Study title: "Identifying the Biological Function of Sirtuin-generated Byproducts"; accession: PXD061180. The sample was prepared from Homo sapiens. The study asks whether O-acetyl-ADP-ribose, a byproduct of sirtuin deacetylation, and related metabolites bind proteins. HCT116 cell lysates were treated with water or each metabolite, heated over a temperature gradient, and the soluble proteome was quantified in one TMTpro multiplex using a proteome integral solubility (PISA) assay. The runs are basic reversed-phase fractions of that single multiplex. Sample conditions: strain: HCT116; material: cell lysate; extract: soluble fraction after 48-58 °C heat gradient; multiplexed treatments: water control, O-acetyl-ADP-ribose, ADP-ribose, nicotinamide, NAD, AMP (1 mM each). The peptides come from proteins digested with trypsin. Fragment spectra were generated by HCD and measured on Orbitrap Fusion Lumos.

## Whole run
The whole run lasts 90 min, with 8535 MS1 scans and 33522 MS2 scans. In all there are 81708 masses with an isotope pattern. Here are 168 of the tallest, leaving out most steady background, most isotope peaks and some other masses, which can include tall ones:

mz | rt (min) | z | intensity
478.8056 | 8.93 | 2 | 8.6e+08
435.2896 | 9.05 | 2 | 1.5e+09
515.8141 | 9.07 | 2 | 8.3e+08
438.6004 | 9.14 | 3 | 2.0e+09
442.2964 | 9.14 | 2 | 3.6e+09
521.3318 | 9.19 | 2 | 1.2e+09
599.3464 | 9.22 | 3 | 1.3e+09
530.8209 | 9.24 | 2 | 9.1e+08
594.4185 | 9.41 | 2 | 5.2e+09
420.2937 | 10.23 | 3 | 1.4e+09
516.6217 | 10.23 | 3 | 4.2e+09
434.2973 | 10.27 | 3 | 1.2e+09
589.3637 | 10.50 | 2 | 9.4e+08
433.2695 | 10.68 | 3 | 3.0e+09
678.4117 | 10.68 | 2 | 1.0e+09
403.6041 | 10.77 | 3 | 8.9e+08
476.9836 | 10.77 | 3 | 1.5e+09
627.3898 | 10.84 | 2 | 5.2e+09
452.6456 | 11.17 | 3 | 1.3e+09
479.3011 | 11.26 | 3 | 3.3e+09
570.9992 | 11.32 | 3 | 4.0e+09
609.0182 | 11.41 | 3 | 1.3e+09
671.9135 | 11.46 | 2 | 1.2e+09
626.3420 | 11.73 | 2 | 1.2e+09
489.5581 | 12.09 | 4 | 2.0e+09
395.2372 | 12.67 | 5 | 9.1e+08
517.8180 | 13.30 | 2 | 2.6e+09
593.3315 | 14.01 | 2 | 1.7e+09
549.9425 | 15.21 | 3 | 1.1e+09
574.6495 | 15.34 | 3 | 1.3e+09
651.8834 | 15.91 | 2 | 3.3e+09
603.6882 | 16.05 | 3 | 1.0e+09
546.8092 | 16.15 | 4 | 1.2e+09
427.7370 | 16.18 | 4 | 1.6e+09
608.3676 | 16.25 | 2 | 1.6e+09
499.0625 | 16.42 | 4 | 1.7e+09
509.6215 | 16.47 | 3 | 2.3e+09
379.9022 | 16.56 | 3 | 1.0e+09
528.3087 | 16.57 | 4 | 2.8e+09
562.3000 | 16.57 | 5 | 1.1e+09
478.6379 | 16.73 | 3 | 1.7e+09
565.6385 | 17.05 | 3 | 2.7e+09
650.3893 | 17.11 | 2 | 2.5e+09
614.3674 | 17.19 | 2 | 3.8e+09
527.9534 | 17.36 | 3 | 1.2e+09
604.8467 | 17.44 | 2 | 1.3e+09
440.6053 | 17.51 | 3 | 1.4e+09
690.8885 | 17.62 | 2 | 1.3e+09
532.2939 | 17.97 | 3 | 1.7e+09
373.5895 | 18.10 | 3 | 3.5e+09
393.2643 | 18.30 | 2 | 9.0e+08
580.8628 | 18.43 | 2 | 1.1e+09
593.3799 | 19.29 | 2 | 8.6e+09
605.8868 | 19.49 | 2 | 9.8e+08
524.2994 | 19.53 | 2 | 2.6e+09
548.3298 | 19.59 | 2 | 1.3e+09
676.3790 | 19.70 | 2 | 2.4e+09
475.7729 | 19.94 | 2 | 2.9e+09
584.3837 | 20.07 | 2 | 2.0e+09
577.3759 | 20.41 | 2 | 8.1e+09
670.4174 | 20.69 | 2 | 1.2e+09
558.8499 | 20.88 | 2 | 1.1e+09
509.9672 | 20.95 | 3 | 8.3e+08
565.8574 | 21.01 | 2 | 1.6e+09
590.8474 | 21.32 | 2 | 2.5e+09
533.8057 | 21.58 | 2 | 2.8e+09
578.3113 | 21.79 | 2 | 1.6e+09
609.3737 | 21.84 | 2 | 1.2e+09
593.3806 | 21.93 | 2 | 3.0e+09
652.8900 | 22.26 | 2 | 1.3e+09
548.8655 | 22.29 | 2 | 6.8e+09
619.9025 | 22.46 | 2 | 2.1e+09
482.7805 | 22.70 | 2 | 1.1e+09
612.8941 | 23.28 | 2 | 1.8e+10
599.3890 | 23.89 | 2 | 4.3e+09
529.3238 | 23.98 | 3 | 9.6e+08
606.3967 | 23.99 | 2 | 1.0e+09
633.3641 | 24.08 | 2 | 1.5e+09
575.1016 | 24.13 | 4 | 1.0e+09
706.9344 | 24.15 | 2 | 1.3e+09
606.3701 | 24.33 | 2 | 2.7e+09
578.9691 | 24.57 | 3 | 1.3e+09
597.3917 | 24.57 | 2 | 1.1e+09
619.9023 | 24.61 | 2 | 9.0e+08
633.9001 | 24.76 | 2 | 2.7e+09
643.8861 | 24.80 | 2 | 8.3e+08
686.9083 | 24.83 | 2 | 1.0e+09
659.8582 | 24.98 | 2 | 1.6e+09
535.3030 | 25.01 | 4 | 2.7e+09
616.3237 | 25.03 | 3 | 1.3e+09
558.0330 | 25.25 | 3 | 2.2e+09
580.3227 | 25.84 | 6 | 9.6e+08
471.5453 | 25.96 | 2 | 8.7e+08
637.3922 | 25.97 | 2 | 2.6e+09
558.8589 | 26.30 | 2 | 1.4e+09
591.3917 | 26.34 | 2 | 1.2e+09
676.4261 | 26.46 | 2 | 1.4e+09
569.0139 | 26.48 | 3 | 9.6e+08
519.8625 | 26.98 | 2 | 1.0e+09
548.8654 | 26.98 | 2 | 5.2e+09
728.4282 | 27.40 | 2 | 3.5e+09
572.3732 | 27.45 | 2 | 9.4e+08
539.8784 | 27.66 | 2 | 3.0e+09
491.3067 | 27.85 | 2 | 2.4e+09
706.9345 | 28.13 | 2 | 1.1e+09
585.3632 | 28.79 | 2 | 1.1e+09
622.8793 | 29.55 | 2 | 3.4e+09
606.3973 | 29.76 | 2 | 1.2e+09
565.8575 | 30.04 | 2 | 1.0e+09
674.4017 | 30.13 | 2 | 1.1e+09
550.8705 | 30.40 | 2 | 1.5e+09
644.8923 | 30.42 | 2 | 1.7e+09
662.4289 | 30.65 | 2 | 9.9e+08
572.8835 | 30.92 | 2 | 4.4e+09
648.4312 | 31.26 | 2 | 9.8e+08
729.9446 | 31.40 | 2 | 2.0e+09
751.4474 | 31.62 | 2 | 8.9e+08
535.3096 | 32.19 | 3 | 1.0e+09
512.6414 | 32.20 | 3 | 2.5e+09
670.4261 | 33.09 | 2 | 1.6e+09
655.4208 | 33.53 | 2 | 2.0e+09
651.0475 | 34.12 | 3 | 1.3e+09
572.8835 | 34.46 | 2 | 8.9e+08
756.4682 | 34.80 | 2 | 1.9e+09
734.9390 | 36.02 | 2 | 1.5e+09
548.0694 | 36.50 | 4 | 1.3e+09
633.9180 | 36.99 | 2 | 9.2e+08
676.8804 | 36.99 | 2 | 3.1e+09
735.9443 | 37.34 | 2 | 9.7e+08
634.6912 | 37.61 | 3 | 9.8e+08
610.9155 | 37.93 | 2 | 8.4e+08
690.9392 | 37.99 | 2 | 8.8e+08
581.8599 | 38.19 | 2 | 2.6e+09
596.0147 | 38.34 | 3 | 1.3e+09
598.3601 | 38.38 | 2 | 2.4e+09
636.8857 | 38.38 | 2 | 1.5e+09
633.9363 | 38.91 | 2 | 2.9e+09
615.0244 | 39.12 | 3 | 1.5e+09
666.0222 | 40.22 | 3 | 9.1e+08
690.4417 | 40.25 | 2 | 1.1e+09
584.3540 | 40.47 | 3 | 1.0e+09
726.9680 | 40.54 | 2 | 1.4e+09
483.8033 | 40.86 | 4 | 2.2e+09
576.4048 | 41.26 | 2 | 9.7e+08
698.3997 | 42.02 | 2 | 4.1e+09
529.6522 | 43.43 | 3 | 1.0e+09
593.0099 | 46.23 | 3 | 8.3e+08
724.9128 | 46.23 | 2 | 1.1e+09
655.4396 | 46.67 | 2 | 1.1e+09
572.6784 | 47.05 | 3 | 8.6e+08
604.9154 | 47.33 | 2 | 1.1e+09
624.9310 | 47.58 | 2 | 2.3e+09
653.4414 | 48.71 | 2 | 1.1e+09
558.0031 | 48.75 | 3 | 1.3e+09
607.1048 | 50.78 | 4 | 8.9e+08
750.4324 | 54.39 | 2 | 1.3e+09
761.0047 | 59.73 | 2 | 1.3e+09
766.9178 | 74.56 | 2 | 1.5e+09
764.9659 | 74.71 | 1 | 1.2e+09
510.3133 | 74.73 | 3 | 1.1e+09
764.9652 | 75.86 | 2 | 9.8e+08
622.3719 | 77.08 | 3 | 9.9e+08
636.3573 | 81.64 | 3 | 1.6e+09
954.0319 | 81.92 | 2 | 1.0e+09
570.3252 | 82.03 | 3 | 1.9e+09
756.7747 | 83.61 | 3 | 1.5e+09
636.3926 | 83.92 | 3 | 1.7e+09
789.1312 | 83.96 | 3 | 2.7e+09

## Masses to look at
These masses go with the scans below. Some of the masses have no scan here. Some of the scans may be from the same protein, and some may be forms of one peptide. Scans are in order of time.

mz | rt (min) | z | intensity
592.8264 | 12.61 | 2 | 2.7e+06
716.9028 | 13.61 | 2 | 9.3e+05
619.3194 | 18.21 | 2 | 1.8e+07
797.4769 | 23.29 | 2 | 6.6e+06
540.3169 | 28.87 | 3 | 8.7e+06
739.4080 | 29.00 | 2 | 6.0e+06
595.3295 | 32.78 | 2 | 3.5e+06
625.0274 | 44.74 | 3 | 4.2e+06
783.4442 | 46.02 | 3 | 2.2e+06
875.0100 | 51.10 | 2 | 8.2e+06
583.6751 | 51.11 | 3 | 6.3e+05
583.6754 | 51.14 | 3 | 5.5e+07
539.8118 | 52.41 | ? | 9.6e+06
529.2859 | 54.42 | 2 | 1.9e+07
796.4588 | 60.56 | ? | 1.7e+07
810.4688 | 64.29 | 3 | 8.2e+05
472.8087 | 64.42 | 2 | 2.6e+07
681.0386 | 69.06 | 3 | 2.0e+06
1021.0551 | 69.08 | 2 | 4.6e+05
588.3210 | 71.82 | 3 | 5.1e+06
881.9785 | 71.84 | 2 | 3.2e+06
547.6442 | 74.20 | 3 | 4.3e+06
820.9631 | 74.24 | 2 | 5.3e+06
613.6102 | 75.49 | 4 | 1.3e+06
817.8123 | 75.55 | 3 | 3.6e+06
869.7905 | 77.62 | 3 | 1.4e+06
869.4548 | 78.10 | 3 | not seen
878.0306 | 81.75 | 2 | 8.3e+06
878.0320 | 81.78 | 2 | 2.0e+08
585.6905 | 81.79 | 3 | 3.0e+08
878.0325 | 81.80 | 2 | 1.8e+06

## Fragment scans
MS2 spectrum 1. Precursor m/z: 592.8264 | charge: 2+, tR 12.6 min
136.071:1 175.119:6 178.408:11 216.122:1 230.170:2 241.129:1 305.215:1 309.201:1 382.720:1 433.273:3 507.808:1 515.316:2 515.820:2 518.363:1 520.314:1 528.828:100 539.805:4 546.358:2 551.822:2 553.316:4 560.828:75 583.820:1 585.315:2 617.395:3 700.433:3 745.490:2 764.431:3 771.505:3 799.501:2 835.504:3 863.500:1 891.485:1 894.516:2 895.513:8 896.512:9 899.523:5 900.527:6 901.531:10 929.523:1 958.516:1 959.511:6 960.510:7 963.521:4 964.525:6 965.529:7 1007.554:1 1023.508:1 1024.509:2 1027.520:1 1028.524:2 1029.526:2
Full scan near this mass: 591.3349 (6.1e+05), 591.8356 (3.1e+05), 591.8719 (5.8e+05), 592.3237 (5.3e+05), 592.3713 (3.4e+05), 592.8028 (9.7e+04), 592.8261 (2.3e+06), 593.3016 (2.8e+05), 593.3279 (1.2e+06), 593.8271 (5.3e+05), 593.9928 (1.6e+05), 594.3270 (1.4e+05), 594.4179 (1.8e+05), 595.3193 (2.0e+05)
Putative peptide: (+304.21)-QLAM(+15.99)VM(+15.99)R (highly likely)
Annotated peaks:
  560.828 p-CH4SO^2
  175.119 y(1)
  835.504 a(5)
  617.395 b(3)
  433.273 b(1)
  700.433 b(4)-CH4SO
  764.431 b(4)
  546.358 b(2)
  799.501 b(5)-CH4SO
  518.363 a(2)
  863.500 b(5)
  583.820 p-H2O^2
  305.215 intact tag

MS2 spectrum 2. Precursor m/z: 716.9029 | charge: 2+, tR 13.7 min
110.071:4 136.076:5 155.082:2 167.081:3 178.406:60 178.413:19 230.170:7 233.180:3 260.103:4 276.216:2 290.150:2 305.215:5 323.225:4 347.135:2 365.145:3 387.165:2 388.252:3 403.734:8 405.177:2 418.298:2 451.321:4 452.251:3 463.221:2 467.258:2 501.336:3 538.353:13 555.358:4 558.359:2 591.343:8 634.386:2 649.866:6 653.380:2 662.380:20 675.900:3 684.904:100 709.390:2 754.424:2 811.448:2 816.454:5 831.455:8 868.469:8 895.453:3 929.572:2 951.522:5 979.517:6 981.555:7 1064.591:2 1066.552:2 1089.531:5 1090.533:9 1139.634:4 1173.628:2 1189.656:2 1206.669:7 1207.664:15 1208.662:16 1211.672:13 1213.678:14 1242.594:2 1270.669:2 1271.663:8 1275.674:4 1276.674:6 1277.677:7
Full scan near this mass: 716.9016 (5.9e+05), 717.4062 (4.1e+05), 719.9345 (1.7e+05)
Putative peptide: (+304.21)-M(+15.99)LGGTDSK(+304.21) (highly likely)
Annotated peaks:
  684.904 p-CH4SO^2
  538.353 y(2)
  831.455 b(6)-CH4SO
  868.469 y(6)
  981.555 y(7)
  305.215 intact tag
  451.321 y(1)
  452.251 b(1)
  895.453 b(6)
  501.336 b(2)-CH4SO
  811.448 y(5)
  754.424 y(4)
  653.380 y(3)
  558.359 b(3)-CH4SO

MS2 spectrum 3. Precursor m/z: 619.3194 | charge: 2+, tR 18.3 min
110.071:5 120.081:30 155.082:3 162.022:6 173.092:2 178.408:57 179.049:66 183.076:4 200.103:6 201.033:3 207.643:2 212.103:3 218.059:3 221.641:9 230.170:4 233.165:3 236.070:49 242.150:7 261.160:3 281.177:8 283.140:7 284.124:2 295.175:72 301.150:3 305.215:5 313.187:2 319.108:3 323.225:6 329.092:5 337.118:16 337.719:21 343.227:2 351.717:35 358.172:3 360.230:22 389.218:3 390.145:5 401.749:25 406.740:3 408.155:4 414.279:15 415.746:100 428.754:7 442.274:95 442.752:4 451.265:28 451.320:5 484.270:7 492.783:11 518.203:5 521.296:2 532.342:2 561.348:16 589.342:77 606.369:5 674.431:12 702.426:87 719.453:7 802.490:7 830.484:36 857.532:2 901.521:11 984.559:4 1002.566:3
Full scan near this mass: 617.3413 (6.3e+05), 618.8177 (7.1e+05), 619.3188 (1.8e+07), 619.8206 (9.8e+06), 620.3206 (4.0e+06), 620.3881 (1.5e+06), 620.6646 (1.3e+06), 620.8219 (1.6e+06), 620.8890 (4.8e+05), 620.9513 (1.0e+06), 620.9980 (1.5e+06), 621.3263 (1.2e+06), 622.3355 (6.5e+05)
Putative peptide: (+304.21)-HFLQATGC(+57.02) (almost certain)
Annotated peaks:
  415.746 b(4)^2
  442.274 b(1)
  702.426 b(3)
  589.342 b(2)
  179.049 y(1)
  236.070 y(2)
  830.484 b(4)
  120.081 imm(F)
  451.265 b(5)^2
  561.348 a(2)
  337.118 y(3)
  414.279 a(1)
  674.431 a(3)
  901.521 b(5)
  492.783 b(6)-H2O^2
  283.140 QAT-H2O internal
  802.490 a(4)
  242.150 LQ internal
  200.103 QA internal
  518.203 y(5)-H2O
  305.215 intact tag
  110.071 imm(H)
  390.145 y(4)-H2O
  408.155 y(4)
  984.559 b(6)-H2O
  442.752 b(5)-NH3^2
  406.740 b(4)-H2O^2
  261.160 FL internal
  301.150 QAT internal
  155.082 AT-H2O internal
  389.218 FLQ internal
  233.165 FL-CO internal
  218.059 y(2)-H2O
  319.108 y(3)-H2O
  1002.566 b(6)
  358.172 QATG internal
  313.187 LQA internal
  173.092 AT internal
  521.296 b(7)-H2O^2

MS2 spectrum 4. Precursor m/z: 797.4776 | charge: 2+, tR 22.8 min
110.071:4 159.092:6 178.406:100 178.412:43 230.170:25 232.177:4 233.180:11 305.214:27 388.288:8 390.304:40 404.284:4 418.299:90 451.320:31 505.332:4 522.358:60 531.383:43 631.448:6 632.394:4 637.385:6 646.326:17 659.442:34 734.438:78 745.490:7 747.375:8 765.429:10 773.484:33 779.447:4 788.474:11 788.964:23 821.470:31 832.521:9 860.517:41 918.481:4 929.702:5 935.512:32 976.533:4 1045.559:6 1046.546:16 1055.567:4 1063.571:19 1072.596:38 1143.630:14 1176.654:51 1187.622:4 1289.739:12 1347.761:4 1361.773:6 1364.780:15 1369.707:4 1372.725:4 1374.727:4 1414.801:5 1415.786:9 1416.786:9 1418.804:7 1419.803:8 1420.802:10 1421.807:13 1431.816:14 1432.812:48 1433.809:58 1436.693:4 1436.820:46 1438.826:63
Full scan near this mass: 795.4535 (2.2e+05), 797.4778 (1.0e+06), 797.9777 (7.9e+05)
Putative peptide: (+304.21)-ILQNSPDAK(+304.21) (almost certain)
Annotated peaks:
  418.299 b(1)
  734.438 y(4)
  522.358 y(2)
  1176.654 y(8)
  531.383 b(2)
  860.517 b(5)
  390.304 a(1)
  1072.596 b(7)
  659.442 b(3)
  773.484 b(4)
  935.512 y(6)
  451.320 y(1)
  821.470 y(5)
  305.214 intact tag
  788.964 p-NH3^2
  1063.571 y(7)
  1046.546 y(7)-NH3
  1143.630 b(8)
  788.474 p-H2O^2
  832.521 a(5)
  745.490 a(4)
  1045.559 y(7)-H2O
  631.448 a(3)
  637.385 y(3)
  1055.567 b(7)-NH3
  918.481 y(6)-NH3
  505.332 y(2)-NH3

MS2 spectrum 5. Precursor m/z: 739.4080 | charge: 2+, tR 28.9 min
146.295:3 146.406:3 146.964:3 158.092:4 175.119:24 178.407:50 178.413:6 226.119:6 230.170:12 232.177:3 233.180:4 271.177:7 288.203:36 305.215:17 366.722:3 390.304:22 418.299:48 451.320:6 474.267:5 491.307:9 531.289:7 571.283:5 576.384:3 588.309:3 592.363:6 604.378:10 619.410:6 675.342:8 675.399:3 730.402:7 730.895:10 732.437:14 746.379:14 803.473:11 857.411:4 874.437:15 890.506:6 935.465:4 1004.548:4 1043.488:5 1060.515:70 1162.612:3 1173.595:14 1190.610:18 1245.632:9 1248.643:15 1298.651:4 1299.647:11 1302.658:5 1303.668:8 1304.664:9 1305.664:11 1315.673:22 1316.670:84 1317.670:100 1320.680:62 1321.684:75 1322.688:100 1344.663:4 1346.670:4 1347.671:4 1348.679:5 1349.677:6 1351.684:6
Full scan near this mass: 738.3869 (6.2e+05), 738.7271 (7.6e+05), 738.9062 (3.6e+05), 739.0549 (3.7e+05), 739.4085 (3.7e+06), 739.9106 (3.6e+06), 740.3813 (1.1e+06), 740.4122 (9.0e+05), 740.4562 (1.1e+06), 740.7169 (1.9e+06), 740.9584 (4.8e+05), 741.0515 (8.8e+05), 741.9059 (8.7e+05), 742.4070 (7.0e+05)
Putative peptide: (+304.21)-IWQASNGELR (almost certain)
Annotated peaks:
  1060.515 y(9)
  418.299 b(1)
  288.203 y(2)
  175.119 y(1)
  390.304 a(1)
  1190.610 b(8)
  305.215 intact tag
  874.437 y(8)
  1173.595 b(8)-NH3
  746.379 y(7)
  732.437 b(3)
  803.473 b(4)
  730.895 p-NH3^2
  604.378 b(2)
  675.342 y(6)
  730.402 p-H2O^2
  271.177 y(2)-NH3
  890.506 b(5)
  474.267 y(4)
  1043.488 y(9)-NH3
  571.283 y(5)-NH3
  857.411 y(8)-NH3
  1004.548 b(6)
  158.092 y(1)-NH3
  1162.612 a(8)
  576.384 a(2)
  588.309 y(5)

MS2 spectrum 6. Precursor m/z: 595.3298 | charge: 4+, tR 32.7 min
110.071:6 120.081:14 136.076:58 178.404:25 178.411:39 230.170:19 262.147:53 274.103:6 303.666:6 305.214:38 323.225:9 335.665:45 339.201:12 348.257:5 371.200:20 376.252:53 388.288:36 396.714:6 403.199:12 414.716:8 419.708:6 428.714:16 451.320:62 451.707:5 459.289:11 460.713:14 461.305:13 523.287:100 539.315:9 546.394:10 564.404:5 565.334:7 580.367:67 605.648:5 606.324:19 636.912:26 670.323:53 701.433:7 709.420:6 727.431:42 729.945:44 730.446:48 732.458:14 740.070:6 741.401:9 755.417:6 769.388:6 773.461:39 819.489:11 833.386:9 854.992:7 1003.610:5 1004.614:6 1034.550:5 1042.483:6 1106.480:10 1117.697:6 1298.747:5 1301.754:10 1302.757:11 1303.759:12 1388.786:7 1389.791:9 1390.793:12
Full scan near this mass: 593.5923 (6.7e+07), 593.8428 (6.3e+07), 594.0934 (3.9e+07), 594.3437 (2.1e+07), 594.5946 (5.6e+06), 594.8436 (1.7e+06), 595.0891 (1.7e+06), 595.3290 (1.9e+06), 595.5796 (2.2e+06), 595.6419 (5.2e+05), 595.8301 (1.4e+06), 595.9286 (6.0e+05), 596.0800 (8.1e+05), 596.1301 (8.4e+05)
Putative peptide: (+304.21)-AMM(+31.99)YSGELK(+304.21)FEK(+304.21) (about even); else (+304.21)-AM(+31.99)MYSGELK(+304.21)FEK(+304.21) (less likely); else (+304.21)-SMM(+15.99)YSGELK(+304.21)FEK(+304.21) (less likely)
Annotated peaks under the best match:
  580.367 y(2)
  451.320 y(1)
  136.076 imm(Y)
  670.323 b(3)
  376.252 b(1)
  730.446 y(7)^2 isotope
  729.945 y(7)^2
  727.431 y(3)
  773.461 y(8)^2
  305.214 intact tag
  636.912 y(5)^2
  732.458 GELK(+304.21) internal
  120.081 imm(F)
  1106.480 b(7)
  833.386 b(4)
  701.433 y(6)^2
  854.992 y(9)^2
  709.420 y(3)-H2O
  274.103 SGE internal
  348.257 a(1)

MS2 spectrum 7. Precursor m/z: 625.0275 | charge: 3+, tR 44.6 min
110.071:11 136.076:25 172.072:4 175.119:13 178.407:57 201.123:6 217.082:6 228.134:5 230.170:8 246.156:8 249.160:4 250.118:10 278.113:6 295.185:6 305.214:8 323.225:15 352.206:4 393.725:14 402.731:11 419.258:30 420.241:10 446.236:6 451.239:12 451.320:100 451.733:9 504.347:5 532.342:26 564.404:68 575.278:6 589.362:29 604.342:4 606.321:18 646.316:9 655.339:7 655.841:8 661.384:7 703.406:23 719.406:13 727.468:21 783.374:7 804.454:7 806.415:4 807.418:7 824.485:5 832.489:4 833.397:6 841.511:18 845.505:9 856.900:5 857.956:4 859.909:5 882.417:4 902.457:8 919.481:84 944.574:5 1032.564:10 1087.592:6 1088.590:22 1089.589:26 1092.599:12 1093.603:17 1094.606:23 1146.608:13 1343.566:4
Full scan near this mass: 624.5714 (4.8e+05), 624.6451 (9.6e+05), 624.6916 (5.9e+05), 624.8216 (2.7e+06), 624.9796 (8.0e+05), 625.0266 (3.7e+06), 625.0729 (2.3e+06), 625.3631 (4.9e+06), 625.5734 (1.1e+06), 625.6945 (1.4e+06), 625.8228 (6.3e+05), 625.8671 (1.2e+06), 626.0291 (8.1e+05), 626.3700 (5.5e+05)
Putative peptide: (+304.21)-NLGNTDINYIK(+304.21) (almost certain)
Annotated peaks:
  451.320 y(1)
  919.481 b(6)
  564.404 y(2)
  419.258 b(1)
  589.362 b(3)
  532.342 b(2)
  136.076 imm(Y)
  703.406 b(4)
  727.468 y(3)
  841.511 y(4)
  1146.608 b(8)
  719.406 y(10)-NH3^2
  250.118 NY-CO internal
  1032.564 b(7)
  902.457 b(6)-NH3
  305.214 intact tag
  804.454 b(5)
  278.113 NY internal
  217.082 TD internal
  228.134 IN internal
  824.485 y(4)-NH3
  504.347 a(2)
  172.072 GN internal

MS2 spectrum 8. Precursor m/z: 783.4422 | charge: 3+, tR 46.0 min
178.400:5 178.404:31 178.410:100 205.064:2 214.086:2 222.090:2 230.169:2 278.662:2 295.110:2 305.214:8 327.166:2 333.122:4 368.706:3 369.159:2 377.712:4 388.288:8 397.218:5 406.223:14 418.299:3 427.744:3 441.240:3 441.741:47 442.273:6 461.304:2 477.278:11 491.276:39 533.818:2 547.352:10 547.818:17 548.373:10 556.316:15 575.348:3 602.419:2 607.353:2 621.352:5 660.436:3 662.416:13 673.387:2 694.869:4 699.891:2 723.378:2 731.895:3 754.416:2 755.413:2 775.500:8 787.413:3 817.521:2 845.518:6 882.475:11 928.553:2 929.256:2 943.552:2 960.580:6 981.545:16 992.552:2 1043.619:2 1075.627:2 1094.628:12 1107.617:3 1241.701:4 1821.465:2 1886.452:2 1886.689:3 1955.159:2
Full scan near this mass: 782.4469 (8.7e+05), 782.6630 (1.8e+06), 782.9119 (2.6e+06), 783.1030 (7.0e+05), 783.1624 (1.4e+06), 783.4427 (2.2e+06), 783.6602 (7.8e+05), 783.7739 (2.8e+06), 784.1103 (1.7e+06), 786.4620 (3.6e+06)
Putative peptide: (+304.21)-HNPTGAVLFM(+15.99)GQINK(+304.21)P (almost certain)
Annotated peaks:
  441.741 b(6)^2
  491.276 b(7)^2
  547.818 b(8)^2
  981.545 b(7)
  556.316 b(2)
  406.223 b(5)^2
  662.416 y(3)
  1094.628 b(8)
  882.475 b(6)
  547.352 NK(+304.21) internal
  548.373 y(2)
  775.500 y(4)
  305.214 intact tag
  442.273 b(1)
  960.580 y(6)
  397.218 b(5)-H2O^2
  621.352 b(9)^2
  333.122 M(+15.99)GQ internal
  1241.701 b(9)
  377.712 b(4)^2
  694.869 b(10)^2
  787.413 b(12)^2
  368.706 b(4)-H2O^2
  660.436 INK(+304.21) internal
  1107.617 y(7)
  295.110 FM(+15.99) internal
  1043.619 y(7)-CH4SO
  943.552 y(6)-NH3
  723.378 b(11)^2
  278.662 b(2)^2
  754.416 b(4)
  327.166 PTGA internal
  205.064 M(+15.99)G internal

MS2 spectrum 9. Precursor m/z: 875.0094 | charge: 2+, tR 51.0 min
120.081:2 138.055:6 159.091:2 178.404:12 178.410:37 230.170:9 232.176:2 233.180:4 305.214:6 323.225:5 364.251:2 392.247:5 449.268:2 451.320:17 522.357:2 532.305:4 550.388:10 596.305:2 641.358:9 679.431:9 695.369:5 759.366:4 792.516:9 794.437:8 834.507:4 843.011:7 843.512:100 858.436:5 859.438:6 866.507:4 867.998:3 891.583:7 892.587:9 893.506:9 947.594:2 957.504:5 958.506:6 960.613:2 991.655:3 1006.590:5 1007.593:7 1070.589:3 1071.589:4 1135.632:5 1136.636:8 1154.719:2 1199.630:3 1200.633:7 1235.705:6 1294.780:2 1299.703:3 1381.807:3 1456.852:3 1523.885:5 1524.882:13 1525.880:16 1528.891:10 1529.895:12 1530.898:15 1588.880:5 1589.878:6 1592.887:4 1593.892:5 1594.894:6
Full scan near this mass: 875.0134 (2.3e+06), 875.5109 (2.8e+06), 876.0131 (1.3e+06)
Putative peptide: (+304.21)-SGM(+15.99)YVVIEVK(+304.21) (almost certain)
Annotated peaks:
  451.320 y(1)
  550.388 y(2)
  679.431 y(3)
  792.516 y(4)
  893.506 b(6)-CH4SO
  794.437 b(5)-CH4SO
  891.583 y(5)
  843.011 p-CH4SO^2
  305.214 intact tag
  859.438 b(5) isotope
  858.436 b(5)
  392.247 b(1)
  957.504 b(6)
  695.369 b(4)-CH4SO
  1135.632 b(8)-CH4SO
  1006.590 b(7)-CH4SO
  759.366 b(4)
  532.305 b(3)-CH4SO
  1070.589 b(7)
  1199.630 b(8)
  364.251 a(1)
  596.305 b(3)
  449.268 b(2)

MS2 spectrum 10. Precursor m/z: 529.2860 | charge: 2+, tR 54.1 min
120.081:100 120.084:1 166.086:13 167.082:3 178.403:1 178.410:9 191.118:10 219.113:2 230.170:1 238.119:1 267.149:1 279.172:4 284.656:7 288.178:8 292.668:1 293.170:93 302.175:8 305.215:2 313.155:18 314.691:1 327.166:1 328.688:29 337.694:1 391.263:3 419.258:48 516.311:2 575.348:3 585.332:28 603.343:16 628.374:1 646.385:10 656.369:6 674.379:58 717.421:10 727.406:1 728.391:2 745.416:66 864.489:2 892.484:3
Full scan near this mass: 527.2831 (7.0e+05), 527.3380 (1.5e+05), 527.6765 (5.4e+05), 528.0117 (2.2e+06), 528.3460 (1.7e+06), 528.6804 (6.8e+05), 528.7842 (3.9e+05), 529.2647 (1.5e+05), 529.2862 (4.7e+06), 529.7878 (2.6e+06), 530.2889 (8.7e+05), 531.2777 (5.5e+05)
Putative peptide: (+304.21)-NPSAAFF (almost certain)
Annotated peaks:
  120.081 imm(F)
  745.416 b(5)
  674.379 b(4)
  419.258 b(1)
  585.332 b(3)-H2O
  313.155 y(2)
  603.343 b(3)
  166.086 y(1)
  717.421 a(5)
  646.385 a(4)
  191.118 AF-CO internal
  656.369 b(4)-H2O
  892.484 b(6)
  391.263 a(1)
  575.348 a(3)
  219.113 AF internal
  516.311 b(2)
  305.215 intact tag
  728.391 b(5)-NH3
  864.489 a(6)
  327.166 PSAA internal
  727.406 b(5)-H2O

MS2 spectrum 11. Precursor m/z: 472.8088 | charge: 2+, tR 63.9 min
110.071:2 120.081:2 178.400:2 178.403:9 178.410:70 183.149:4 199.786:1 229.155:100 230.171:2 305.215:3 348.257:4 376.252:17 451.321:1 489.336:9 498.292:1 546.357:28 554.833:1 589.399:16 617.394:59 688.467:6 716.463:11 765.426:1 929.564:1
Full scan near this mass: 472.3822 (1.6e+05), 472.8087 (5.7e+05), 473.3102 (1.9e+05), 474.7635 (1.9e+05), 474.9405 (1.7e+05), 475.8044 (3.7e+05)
Putative peptide: (+304.21)-AIGAVPL (highly likely)
Annotated peaks:
  229.155 y(2)
  617.394 b(4)
  546.357 b(3)
  376.252 b(1)
  589.399 a(4)
  716.463 b(5)
  489.336 b(2)
  688.467 a(5)
  348.257 a(1)
  305.215 intact tag

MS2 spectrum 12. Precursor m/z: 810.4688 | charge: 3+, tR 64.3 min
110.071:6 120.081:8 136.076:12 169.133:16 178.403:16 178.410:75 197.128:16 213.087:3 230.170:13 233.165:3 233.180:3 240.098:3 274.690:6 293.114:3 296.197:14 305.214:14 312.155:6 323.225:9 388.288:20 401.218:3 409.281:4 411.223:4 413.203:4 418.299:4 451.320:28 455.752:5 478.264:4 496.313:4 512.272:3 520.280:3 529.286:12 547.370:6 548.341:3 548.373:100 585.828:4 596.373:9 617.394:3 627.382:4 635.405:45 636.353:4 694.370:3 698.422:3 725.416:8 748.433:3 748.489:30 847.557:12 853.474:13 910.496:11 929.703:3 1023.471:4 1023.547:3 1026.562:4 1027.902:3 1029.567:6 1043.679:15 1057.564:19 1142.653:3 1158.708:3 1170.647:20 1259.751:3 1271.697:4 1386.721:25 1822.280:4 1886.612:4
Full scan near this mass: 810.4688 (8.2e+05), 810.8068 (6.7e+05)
Putative peptide: K(+304.21)YEQGFITDPVVLSPK(+304.21) (almost certain)
Annotated peaks:
  548.373 y(2)
  635.405 y(3)
  748.489 y(4)
  451.320 y(1)
  1386.721 b(9)
  1170.647 b(7)
  1057.564 b(6)
  169.133 PV-CO internal
  197.128 PV internal
  1043.679 y(7)
  296.197 PVV internal
  305.214 intact tag
  853.474 b(4)
  847.557 y(5)
  529.286 b(6)^2
  136.076 imm(Y)
  910.496 b(5)
  596.373 b(2)
  120.081 imm(F)
  725.416 b(3)
  1029.567 a(6)
  312.155 DPV internal
  274.690 y(2)^2
  455.752 b(5)^2
  1271.697 b(8)
  496.313 PVVLS internal
  411.223 DPVV internal
  636.353 b(8)^2
  585.828 b(7)^2
  409.281 PVVL internal
  413.203 TDPV internal
  1158.708 y(8)
  213.087 DP internal
  1142.653 a(7)
  293.114 YE internal
  1259.751 y(9)
  617.394 y(3)-H2O
  520.280 b(6)-H2O^2

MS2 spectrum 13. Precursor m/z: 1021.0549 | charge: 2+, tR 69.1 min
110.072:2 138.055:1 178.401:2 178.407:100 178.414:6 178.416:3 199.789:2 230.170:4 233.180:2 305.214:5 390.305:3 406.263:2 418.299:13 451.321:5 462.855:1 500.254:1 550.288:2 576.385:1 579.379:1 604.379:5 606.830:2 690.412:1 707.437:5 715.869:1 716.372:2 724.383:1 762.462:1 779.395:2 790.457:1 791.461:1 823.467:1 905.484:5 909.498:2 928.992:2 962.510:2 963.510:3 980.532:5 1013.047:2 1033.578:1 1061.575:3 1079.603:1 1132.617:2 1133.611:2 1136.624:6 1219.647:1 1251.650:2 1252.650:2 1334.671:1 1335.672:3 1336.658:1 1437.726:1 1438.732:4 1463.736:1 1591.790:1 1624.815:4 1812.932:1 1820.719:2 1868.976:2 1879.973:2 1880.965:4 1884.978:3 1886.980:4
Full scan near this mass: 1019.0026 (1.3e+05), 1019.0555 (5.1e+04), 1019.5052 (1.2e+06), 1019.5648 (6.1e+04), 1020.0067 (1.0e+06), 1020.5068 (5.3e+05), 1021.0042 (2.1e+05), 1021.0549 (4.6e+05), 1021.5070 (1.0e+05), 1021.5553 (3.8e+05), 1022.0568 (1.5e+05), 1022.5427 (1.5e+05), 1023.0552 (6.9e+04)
Putative peptide: (+304.21)-LWWDGVASDQQK(+304.21) (almost certain)
Annotated peaks:
  418.299 b(1)
  1136.624 y(8)
  451.321 y(1)
  305.214 intact tag
  905.484 b(4)
  980.532 y(6)
  604.379 b(2)
  707.437 y(3)
  390.305 a(1)
  963.510 y(6)-NH3
  1061.575 b(6)
  962.510 b(5)
  909.498 y(5)
  1252.650 y(9) isotope
  1133.611 b(7) isotope
  1251.650 y(9)
  1132.617 b(7)
  690.412 y(3)-NH3
  579.379 y(2)
  576.385 a(2)
  1437.726 y(10)
  1033.578 a(6)
  790.457 b(3)
  762.462 a(3)
  1219.647 b(8)
  1079.603 y(7)
  1334.671 b(9)

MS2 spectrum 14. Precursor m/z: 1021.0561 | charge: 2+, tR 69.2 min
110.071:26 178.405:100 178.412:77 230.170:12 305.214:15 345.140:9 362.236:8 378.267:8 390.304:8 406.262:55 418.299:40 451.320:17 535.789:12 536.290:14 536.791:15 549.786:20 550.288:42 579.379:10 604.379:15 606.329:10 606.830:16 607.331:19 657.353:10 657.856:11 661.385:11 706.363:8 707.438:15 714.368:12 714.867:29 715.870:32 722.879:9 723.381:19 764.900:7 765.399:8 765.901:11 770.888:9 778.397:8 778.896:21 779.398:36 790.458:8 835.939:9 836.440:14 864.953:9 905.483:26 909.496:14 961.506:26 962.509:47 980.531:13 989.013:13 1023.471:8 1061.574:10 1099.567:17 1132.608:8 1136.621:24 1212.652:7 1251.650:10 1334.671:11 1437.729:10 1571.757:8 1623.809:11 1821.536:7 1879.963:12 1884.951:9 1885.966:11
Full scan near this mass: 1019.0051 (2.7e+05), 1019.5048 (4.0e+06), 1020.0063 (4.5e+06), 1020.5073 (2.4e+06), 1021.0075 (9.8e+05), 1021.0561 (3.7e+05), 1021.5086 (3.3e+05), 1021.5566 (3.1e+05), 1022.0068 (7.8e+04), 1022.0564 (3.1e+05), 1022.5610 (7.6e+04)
The same precursor as scan 13 and at about the same time. Shared peaks include that scan's y(1), y(2), y(3), y(5), y(6), y(8), y(9) and y(10).
Putative peptide: (+304.21)-LWWDGVASDQQK(+304.21) (almost certain)
Annotated peaks:
  962.509 b(5)
  418.299 b(1)
  905.483 b(4)
  1136.621 y(8)
  451.320 y(1)
  707.438 y(3)
  305.214 intact tag
  604.379 b(2)
  909.496 y(5)
  980.531 y(6)
  1334.671 b(9)
  1623.809 y(11)
  1437.729 y(10)
  1251.650 y(9)
  1061.574 b(6)
  579.379 y(2)
  790.458 b(3)
  1132.608 b(7)
  390.304 a(1)

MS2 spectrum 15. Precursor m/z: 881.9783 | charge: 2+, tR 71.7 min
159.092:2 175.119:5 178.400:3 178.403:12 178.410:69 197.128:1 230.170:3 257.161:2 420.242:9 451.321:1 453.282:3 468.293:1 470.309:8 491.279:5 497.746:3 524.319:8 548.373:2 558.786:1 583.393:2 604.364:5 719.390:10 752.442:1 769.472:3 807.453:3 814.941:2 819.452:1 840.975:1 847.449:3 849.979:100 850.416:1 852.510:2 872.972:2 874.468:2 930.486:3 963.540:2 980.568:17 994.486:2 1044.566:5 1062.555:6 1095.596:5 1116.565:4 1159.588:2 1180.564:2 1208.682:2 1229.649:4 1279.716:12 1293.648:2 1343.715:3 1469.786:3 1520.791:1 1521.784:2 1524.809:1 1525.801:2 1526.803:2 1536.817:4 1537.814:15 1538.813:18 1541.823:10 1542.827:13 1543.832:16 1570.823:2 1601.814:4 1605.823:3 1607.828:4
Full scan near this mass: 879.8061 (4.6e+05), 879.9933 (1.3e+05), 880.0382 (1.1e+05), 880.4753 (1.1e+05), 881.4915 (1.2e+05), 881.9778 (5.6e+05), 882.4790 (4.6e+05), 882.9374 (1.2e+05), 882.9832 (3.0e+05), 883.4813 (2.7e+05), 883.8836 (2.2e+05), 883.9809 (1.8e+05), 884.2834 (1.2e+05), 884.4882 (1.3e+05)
Putative peptide: (+304.21)-DAIDQM(+15.99)WLPVVR (almost certain)
Annotated peaks:
  849.979 p-CH4SO^2
  980.568 y(8)-CH4SO
  1279.716 y(11)-CH4SO
  719.390 b(4)
  420.242 b(1)
  470.309 y(4)
  491.279 b(2)
  604.364 b(3)
  175.119 y(1)
  1044.566 y(8)
  1095.596 y(9)-CH4SO
  1116.565 b(7)-CH4SO
  1229.649 b(8)-CH4SO
  930.486 b(6)-CH4SO
  847.449 b(5)
  1343.715 y(11)
  453.282 y(4)-NH3
  769.472 y(6)
  583.393 y(5)
  159.092 imm(W)
  1293.648 b(8)
  1208.682 y(10)-CH4SO
  872.972 p-H2O^2
  852.510 y(7)-CH4SO
  1570.823 b(11)-H2O
  994.486 b(6)
  1159.588 y(9)
  257.161 y(2)-NH3
  1180.564 b(7)
  752.442 y(6)-NH3
  819.452 a(5)

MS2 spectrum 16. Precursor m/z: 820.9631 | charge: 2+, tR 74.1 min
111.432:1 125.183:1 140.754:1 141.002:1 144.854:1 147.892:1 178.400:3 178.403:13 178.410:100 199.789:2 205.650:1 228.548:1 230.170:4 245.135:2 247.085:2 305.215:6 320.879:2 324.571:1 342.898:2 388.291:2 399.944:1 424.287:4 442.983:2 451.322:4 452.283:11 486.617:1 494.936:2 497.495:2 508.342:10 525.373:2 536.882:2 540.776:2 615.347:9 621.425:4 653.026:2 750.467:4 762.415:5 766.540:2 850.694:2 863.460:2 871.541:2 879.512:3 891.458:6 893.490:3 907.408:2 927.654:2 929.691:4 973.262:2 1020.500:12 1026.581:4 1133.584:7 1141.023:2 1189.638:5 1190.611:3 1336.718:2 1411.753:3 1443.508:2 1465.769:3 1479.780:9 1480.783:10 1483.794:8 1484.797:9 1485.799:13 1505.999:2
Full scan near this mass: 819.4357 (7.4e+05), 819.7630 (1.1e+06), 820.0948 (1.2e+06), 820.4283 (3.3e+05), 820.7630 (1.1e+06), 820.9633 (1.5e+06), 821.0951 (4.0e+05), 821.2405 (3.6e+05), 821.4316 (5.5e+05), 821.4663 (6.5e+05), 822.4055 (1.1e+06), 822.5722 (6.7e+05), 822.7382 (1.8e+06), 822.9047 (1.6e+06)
Putative peptide: (+304.21)-FYFEELGK(+304.21) (almost certain)
Annotated peaks:
  1020.500 b(5)
  452.283 b(1)
  508.342 y(2)
  615.347 b(2)
  1133.584 b(6)
  891.458 b(4)
  305.215 intact tag
  1189.638 y(7)
  762.415 b(3)
  750.467 y(4)
  621.425 y(3)
  424.287 a(1)
  1026.581 y(6)
  451.322 y(1)
  1190.611 b(7)
  879.512 y(5)
  863.460 a(4)

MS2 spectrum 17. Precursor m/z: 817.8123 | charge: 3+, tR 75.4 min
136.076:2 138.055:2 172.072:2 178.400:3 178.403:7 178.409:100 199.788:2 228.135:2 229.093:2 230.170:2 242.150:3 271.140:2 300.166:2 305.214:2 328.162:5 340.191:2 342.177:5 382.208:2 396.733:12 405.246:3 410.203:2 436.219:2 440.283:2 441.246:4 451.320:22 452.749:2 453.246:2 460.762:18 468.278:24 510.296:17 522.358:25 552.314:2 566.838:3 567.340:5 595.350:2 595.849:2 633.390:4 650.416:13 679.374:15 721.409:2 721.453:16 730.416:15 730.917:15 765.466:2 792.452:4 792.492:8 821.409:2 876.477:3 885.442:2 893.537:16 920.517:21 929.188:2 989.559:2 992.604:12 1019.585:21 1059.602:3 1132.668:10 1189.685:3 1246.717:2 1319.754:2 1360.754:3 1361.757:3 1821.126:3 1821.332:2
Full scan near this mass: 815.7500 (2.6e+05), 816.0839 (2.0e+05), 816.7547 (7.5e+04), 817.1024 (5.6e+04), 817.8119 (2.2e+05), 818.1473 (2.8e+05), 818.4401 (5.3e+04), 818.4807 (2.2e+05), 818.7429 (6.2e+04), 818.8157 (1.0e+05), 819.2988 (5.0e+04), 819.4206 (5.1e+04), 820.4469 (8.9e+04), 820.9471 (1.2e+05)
Putative peptide: (+304.21)-YPNLQVIGGNVVTAAQAK(+304.21) (almost certain)
Annotated peaks:
  522.358 y(2)
  468.278 b(1)
  451.320 y(1)
  1019.585 b(6)
  920.517 b(5)
  893.537 y(6)
  721.453 y(4)
  679.374 b(3)
  650.416 y(3)
  992.604 y(7)
  1132.668 b(7)
  792.492 y(5)
  328.162 GGNV internal
  342.177 IGGN internal
  792.452 b(4)
  633.390 y(3)-NH3
  1361.757 b(10) isotope
  1360.754 b(10)
  1189.685 b(8)
  242.150 LQ internal
  271.140 GNV internal
  305.214 intact tag
  1319.754 y(11)
  453.246 PNLQ internal
  440.283 a(1)
  1246.717 b(9)
  172.072 GN internal
  136.076 imm(Y)
  552.314 PNLQV internal
  229.093 GGN internal
  228.135 NL internal

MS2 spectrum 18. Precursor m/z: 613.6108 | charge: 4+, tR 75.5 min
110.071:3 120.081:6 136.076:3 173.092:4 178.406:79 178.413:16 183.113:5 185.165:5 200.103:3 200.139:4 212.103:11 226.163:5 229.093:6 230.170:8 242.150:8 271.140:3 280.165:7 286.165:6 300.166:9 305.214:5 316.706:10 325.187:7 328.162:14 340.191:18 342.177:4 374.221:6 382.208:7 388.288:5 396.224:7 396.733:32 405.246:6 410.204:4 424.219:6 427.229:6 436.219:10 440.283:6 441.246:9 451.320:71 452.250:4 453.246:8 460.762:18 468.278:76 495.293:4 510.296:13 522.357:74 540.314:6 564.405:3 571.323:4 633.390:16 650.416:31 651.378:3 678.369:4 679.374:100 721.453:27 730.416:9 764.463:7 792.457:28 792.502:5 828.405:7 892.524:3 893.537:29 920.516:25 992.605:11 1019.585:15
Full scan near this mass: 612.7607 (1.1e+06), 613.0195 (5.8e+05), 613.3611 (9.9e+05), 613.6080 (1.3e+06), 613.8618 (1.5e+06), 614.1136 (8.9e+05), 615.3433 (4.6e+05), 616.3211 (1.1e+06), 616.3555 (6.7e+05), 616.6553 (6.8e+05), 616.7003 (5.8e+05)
Same neutral mass as scan 17, in a different charge state and at about the same time. The peaks in common include that scan's b(5), b(6), y(1), y(2), y(3), y(4), y(6) and y(7).
Putative peptide: (+304.21)-YPNLQVIGGNVVTAAQAK(+304.21) (almost certain)
Annotated peaks:
  679.374 b(3)
  468.278 b(1)
  522.357 y(2)
  451.320 y(1)
  650.416 y(3)
  893.537 y(6)
  792.457 b(4)
  721.453 y(4)
  920.516 b(5)
  633.390 y(3)-NH3
  1019.585 b(6)
  328.162 GGNV internal
  212.103 PN internal
  992.605 y(7)
  242.150 LQ internal
  453.246 PNLQ internal
  764.463 a(4)
  325.187 PNL internal
  229.093 GGN internal
  440.283 a(1)
  305.214 intact tag
  226.163 y(1)^2
  342.177 IGGN internal
  173.092 TA internal
  651.378 a(3)
  200.103 AQ internal
  271.140 GNV internal
  892.524 a(5)
  136.076 imm(Y)

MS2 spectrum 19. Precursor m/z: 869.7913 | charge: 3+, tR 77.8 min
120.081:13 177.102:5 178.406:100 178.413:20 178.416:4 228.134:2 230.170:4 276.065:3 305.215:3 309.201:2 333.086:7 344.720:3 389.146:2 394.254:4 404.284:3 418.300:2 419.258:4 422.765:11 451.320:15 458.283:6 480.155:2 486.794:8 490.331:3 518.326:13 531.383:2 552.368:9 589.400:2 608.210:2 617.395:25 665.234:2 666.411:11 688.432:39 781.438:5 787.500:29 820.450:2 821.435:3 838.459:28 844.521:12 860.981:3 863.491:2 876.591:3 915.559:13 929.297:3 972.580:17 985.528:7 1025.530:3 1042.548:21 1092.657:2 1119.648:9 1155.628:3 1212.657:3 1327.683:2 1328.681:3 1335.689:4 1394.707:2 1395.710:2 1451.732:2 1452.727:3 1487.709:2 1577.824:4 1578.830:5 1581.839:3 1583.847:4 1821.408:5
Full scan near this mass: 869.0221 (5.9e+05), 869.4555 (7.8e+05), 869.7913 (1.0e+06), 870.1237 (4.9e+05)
Putative peptide: (+304.21)-NVVAVGAGFC(+57.02)DGLGFGDNTK(+304.21) at M+1 (almost certain)
Annotated peaks:
  688.432 b(4)
  787.500 b(5)
  838.459 y(5)
  617.395 b(3)
  1042.548 y(7)
  972.580 b(8)
  451.320 y(1)
  120.081 imm(F)
  915.559 b(7)
  518.326 b(2)
  844.521 b(6)
  666.411 y(3)
  552.368 y(2)
  1119.648 b(9)
  333.086 C(+57.02)DG internal
  985.528 y(6)
  781.438 y(4)
  419.258 b(1)
  305.215 intact tag
  490.331 a(2)
  1328.681 y(10) isotope
  821.435 y(5)-NH3
  1212.657 y(9)
  1452.727 b(12) isotope
  1155.628 y(8)
  276.065 C(+57.02)D internal
  1025.530 y(7)-NH3
  1395.710 b(11) isotope
  1487.709 y(11)
  480.155 GFC(+57.02)D internal
  820.450 y(5)-H2O
  1327.683 y(10)
  228.134 AVG internal
  1451.732 b(12)
  1394.707 b(11)
  589.400 a(3)

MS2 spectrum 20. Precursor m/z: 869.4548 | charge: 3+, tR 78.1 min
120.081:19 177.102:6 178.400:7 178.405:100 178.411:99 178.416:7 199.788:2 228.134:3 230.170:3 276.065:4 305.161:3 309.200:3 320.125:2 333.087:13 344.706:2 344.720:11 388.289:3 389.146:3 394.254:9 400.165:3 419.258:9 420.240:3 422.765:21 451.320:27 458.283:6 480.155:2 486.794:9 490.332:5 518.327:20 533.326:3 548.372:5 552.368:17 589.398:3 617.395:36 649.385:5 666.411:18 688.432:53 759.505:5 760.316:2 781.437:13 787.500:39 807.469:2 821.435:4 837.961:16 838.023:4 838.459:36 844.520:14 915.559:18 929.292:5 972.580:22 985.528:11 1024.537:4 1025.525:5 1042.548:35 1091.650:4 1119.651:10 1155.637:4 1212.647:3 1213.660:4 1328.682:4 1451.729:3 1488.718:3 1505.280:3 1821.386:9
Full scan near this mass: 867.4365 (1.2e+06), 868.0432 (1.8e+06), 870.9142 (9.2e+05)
Putative peptide: (+304.21)-NVVAVGAGFC(+57.02)DGLGFGDNTK(+304.21) (almost certain)
Annotated peaks:
  688.432 b(4)
  787.500 b(5)
  617.395 b(3)
  838.459 y(5)
  1042.548 y(7)
  451.320 y(1)
  972.580 b(8)
  518.327 b(2)
  120.081 imm(F)
  915.559 b(7)
  666.411 y(3)
  552.368 y(2)
  844.520 b(6)
  333.087 C(+57.02)DG internal
  781.437 y(4)
  985.528 y(6)
  1119.651 b(9)
  419.258 b(1)
  1025.525 y(7)-NH3
  759.505 a(5)
  490.332 a(2)
  649.385 y(3)-NH3
  1213.660 y(9) isotope
  821.435 y(5)-NH3
  276.065 C(+57.02)D internal
  1024.537 y(7)-H2O
  1155.637 y(8)
  1091.650 a(9)
  589.398 a(3)
  1212.647 y(9)
  1451.729 b(12)
  228.134 AVG internal
  320.125 FGD internal
  480.155 GFC(+57.02)D internal

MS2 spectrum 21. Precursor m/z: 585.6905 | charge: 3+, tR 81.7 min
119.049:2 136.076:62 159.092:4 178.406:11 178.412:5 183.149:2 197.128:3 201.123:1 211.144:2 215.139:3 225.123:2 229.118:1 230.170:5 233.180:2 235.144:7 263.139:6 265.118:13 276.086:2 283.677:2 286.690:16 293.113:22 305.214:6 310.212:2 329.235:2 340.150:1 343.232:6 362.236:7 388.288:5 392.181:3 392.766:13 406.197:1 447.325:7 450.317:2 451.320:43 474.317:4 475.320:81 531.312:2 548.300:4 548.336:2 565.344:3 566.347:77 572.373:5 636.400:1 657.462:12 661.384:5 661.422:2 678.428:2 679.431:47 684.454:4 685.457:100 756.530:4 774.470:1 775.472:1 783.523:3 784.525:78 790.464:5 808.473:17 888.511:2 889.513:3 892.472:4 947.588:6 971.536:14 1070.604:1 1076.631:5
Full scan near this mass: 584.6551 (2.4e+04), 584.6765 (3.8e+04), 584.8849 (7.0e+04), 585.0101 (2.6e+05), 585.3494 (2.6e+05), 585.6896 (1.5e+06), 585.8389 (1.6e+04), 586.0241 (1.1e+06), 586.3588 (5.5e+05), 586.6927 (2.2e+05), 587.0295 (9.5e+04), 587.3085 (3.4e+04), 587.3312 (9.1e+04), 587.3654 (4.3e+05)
Putative peptide: (+304.21)-GIPIVYELDK(+304.21) (almost certain)
Annotated peaks:
  685.457 b(4)
  475.320 b(2)
  784.525 b(5)
  566.347 y(2)
  136.076 imm(Y)
  679.431 y(3)
  451.320 y(1)
  293.113 YE internal
  808.473 y(4)
  971.536 y(5)
  265.118 YE-CO internal
  657.462 a(4)
  447.325 a(2)
  235.144 VY-CO internal
  362.236 b(1)
  947.588 b(6)
  263.139 VY internal
  305.214 intact tag
  1076.631 b(7)
  572.373 b(3)
  790.464 y(4)-H2O
  756.530 a(5)
  392.181 VYE internal
  548.336 y(2)-H2O
  183.149 IP-CO internal
  283.677 y(2)^2
  310.212 PIV internal
  211.144 IP internal
  661.422 y(3)-H2O
  1070.604 y(6)
  229.118 LD internal
  201.123 LD-CO internal
  406.197 YEL internal

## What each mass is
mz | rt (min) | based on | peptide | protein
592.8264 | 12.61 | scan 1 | (+304.21)-QLAM(+15.99)VM(+15.99)R | SERPINE2
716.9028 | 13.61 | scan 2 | (+304.21)-M(+15.99)LGGTDSK(+304.21) | CTSD
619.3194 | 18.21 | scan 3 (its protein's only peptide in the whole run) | (+304.21)-HFLQATGC(+57.02) | AMDHD2 (rests on one peptide)
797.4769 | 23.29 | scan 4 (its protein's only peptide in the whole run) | (+304.21)-ILQNSPDAK(+304.21) | RRAGA (or a close relative) (rests on one peptide)
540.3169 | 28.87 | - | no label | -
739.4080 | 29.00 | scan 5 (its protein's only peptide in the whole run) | (+304.21)-IWQASNGELR | PAAF1 (rests on one peptide)
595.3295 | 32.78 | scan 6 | (+304.21)-AMM(+31.99)YSGELK(+304.21)FEK(+304.21) (only a guess) | IMPDH2, if the peptide is right
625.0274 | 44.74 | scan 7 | (+304.21)-NLGNTDINYIK(+304.21) | USP15
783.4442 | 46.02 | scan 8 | (+304.21)-HNPTGAVLFM(+15.99)GQINK(+304.21)P | SERPINE2
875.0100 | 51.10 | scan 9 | (+304.21)-SGM(+15.99)YVVIEVK(+304.21) | GGCT
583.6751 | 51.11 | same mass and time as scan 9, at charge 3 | (+304.21)-SGM(+15.99)YVVIEVK(+304.21) | GGCT
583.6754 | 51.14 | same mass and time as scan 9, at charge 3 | (+304.21)-SGM(+15.99)YVVIEVK(+304.21) | GGCT
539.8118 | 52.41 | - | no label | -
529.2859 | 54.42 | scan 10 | (+304.21)-NPSAAFF | GGCT
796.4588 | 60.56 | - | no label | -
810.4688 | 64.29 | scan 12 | K(+304.21)YEQGFITDPVVLSPK(+304.21) | IMPDH2
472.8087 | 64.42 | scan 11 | (+304.21)-AIGAVPL | CTSD (or a close relative)
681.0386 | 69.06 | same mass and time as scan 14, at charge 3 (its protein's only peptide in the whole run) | (+304.21)-LWWDGVASDQQK(+304.21) | MAN2B2 (rests on one peptide)
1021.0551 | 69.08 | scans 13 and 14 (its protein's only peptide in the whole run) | (+304.21)-LWWDGVASDQQK(+304.21) | MAN2B2 (rests on one peptide)
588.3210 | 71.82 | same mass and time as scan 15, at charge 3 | (+304.21)-DAIDQM(+15.99)WLPVVR | PGAM1 (or a close relative)
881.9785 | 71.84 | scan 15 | (+304.21)-DAIDQM(+15.99)WLPVVR | PGAM1 (or a close relative)
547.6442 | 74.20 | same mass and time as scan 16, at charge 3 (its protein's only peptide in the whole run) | (+304.21)-FYFEELGK(+304.21) | GALNT2 (rests on one peptide)
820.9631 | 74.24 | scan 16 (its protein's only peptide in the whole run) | (+304.21)-FYFEELGK(+304.21) | GALNT2 (rests on one peptide)
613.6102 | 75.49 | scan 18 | (+304.21)-YPNLQVIGGNVVTAAQAK(+304.21) | IMPDH2
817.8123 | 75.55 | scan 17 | (+304.21)-YPNLQVIGGNVVTAAQAK(+304.21) | IMPDH2
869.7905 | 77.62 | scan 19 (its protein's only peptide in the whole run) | (+304.21)-NVVAVGAGFC(+57.02)DGLGFGDNTK(+304.21) at M+1 | GPD1 (rests on one peptide)
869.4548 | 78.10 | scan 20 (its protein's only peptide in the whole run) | (+304.21)-NVVAVGAGFC(+57.02)DGLGFGDNTK(+304.21) | GPD1 (rests on one peptide)
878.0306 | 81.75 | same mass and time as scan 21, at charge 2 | (+304.21)-GIPIVYELDK(+304.21) | PGAM1 (or a close relative)
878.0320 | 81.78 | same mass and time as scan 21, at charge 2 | (+304.21)-GIPIVYELDK(+304.21) | PGAM1 (or a close relative)
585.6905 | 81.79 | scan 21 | (+304.21)-GIPIVYELDK(+304.21) | PGAM1 (or a close relative)
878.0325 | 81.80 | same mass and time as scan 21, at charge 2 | (+304.21)-GIPIVYELDK(+304.21) | PGAM1 (or a close relative)

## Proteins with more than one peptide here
- Scans 1 and 8: 2 peptides of Glia-derived nexin (SERPINE2, P07093). These scans cover residues 76-82 and 383-398 of its 398 residues.
- Scans 2 and 11: 2 peptides of Cathepsin D (CTSD, P07339). These scans cover residues 246-253 and 314-320 of its 412 residues. 1 of the peptides could also come from a close relative.
- Scans 9 and 10: 2 peptides of Gamma-glutamylcyclotransferase (GGCT, O75223). These scans cover residues 35-41 and 102-111 of its 188 residues.
- Scans 12, 17 and 18: 2 peptides of Inosine-5'-monophosphate dehydrogenase 2 (IMPDH2, P12268). These scans cover residues 109-124 and 294-311 of its 514 residues. Scan 6 may belong here too.
- Scans 15 and 21: 2 peptides of Phosphoglycerate mutase 1 (PGAM1, P18669). These scans cover residues 72-83 and 213-222 of its 254 residues. Each could also come from a close relative.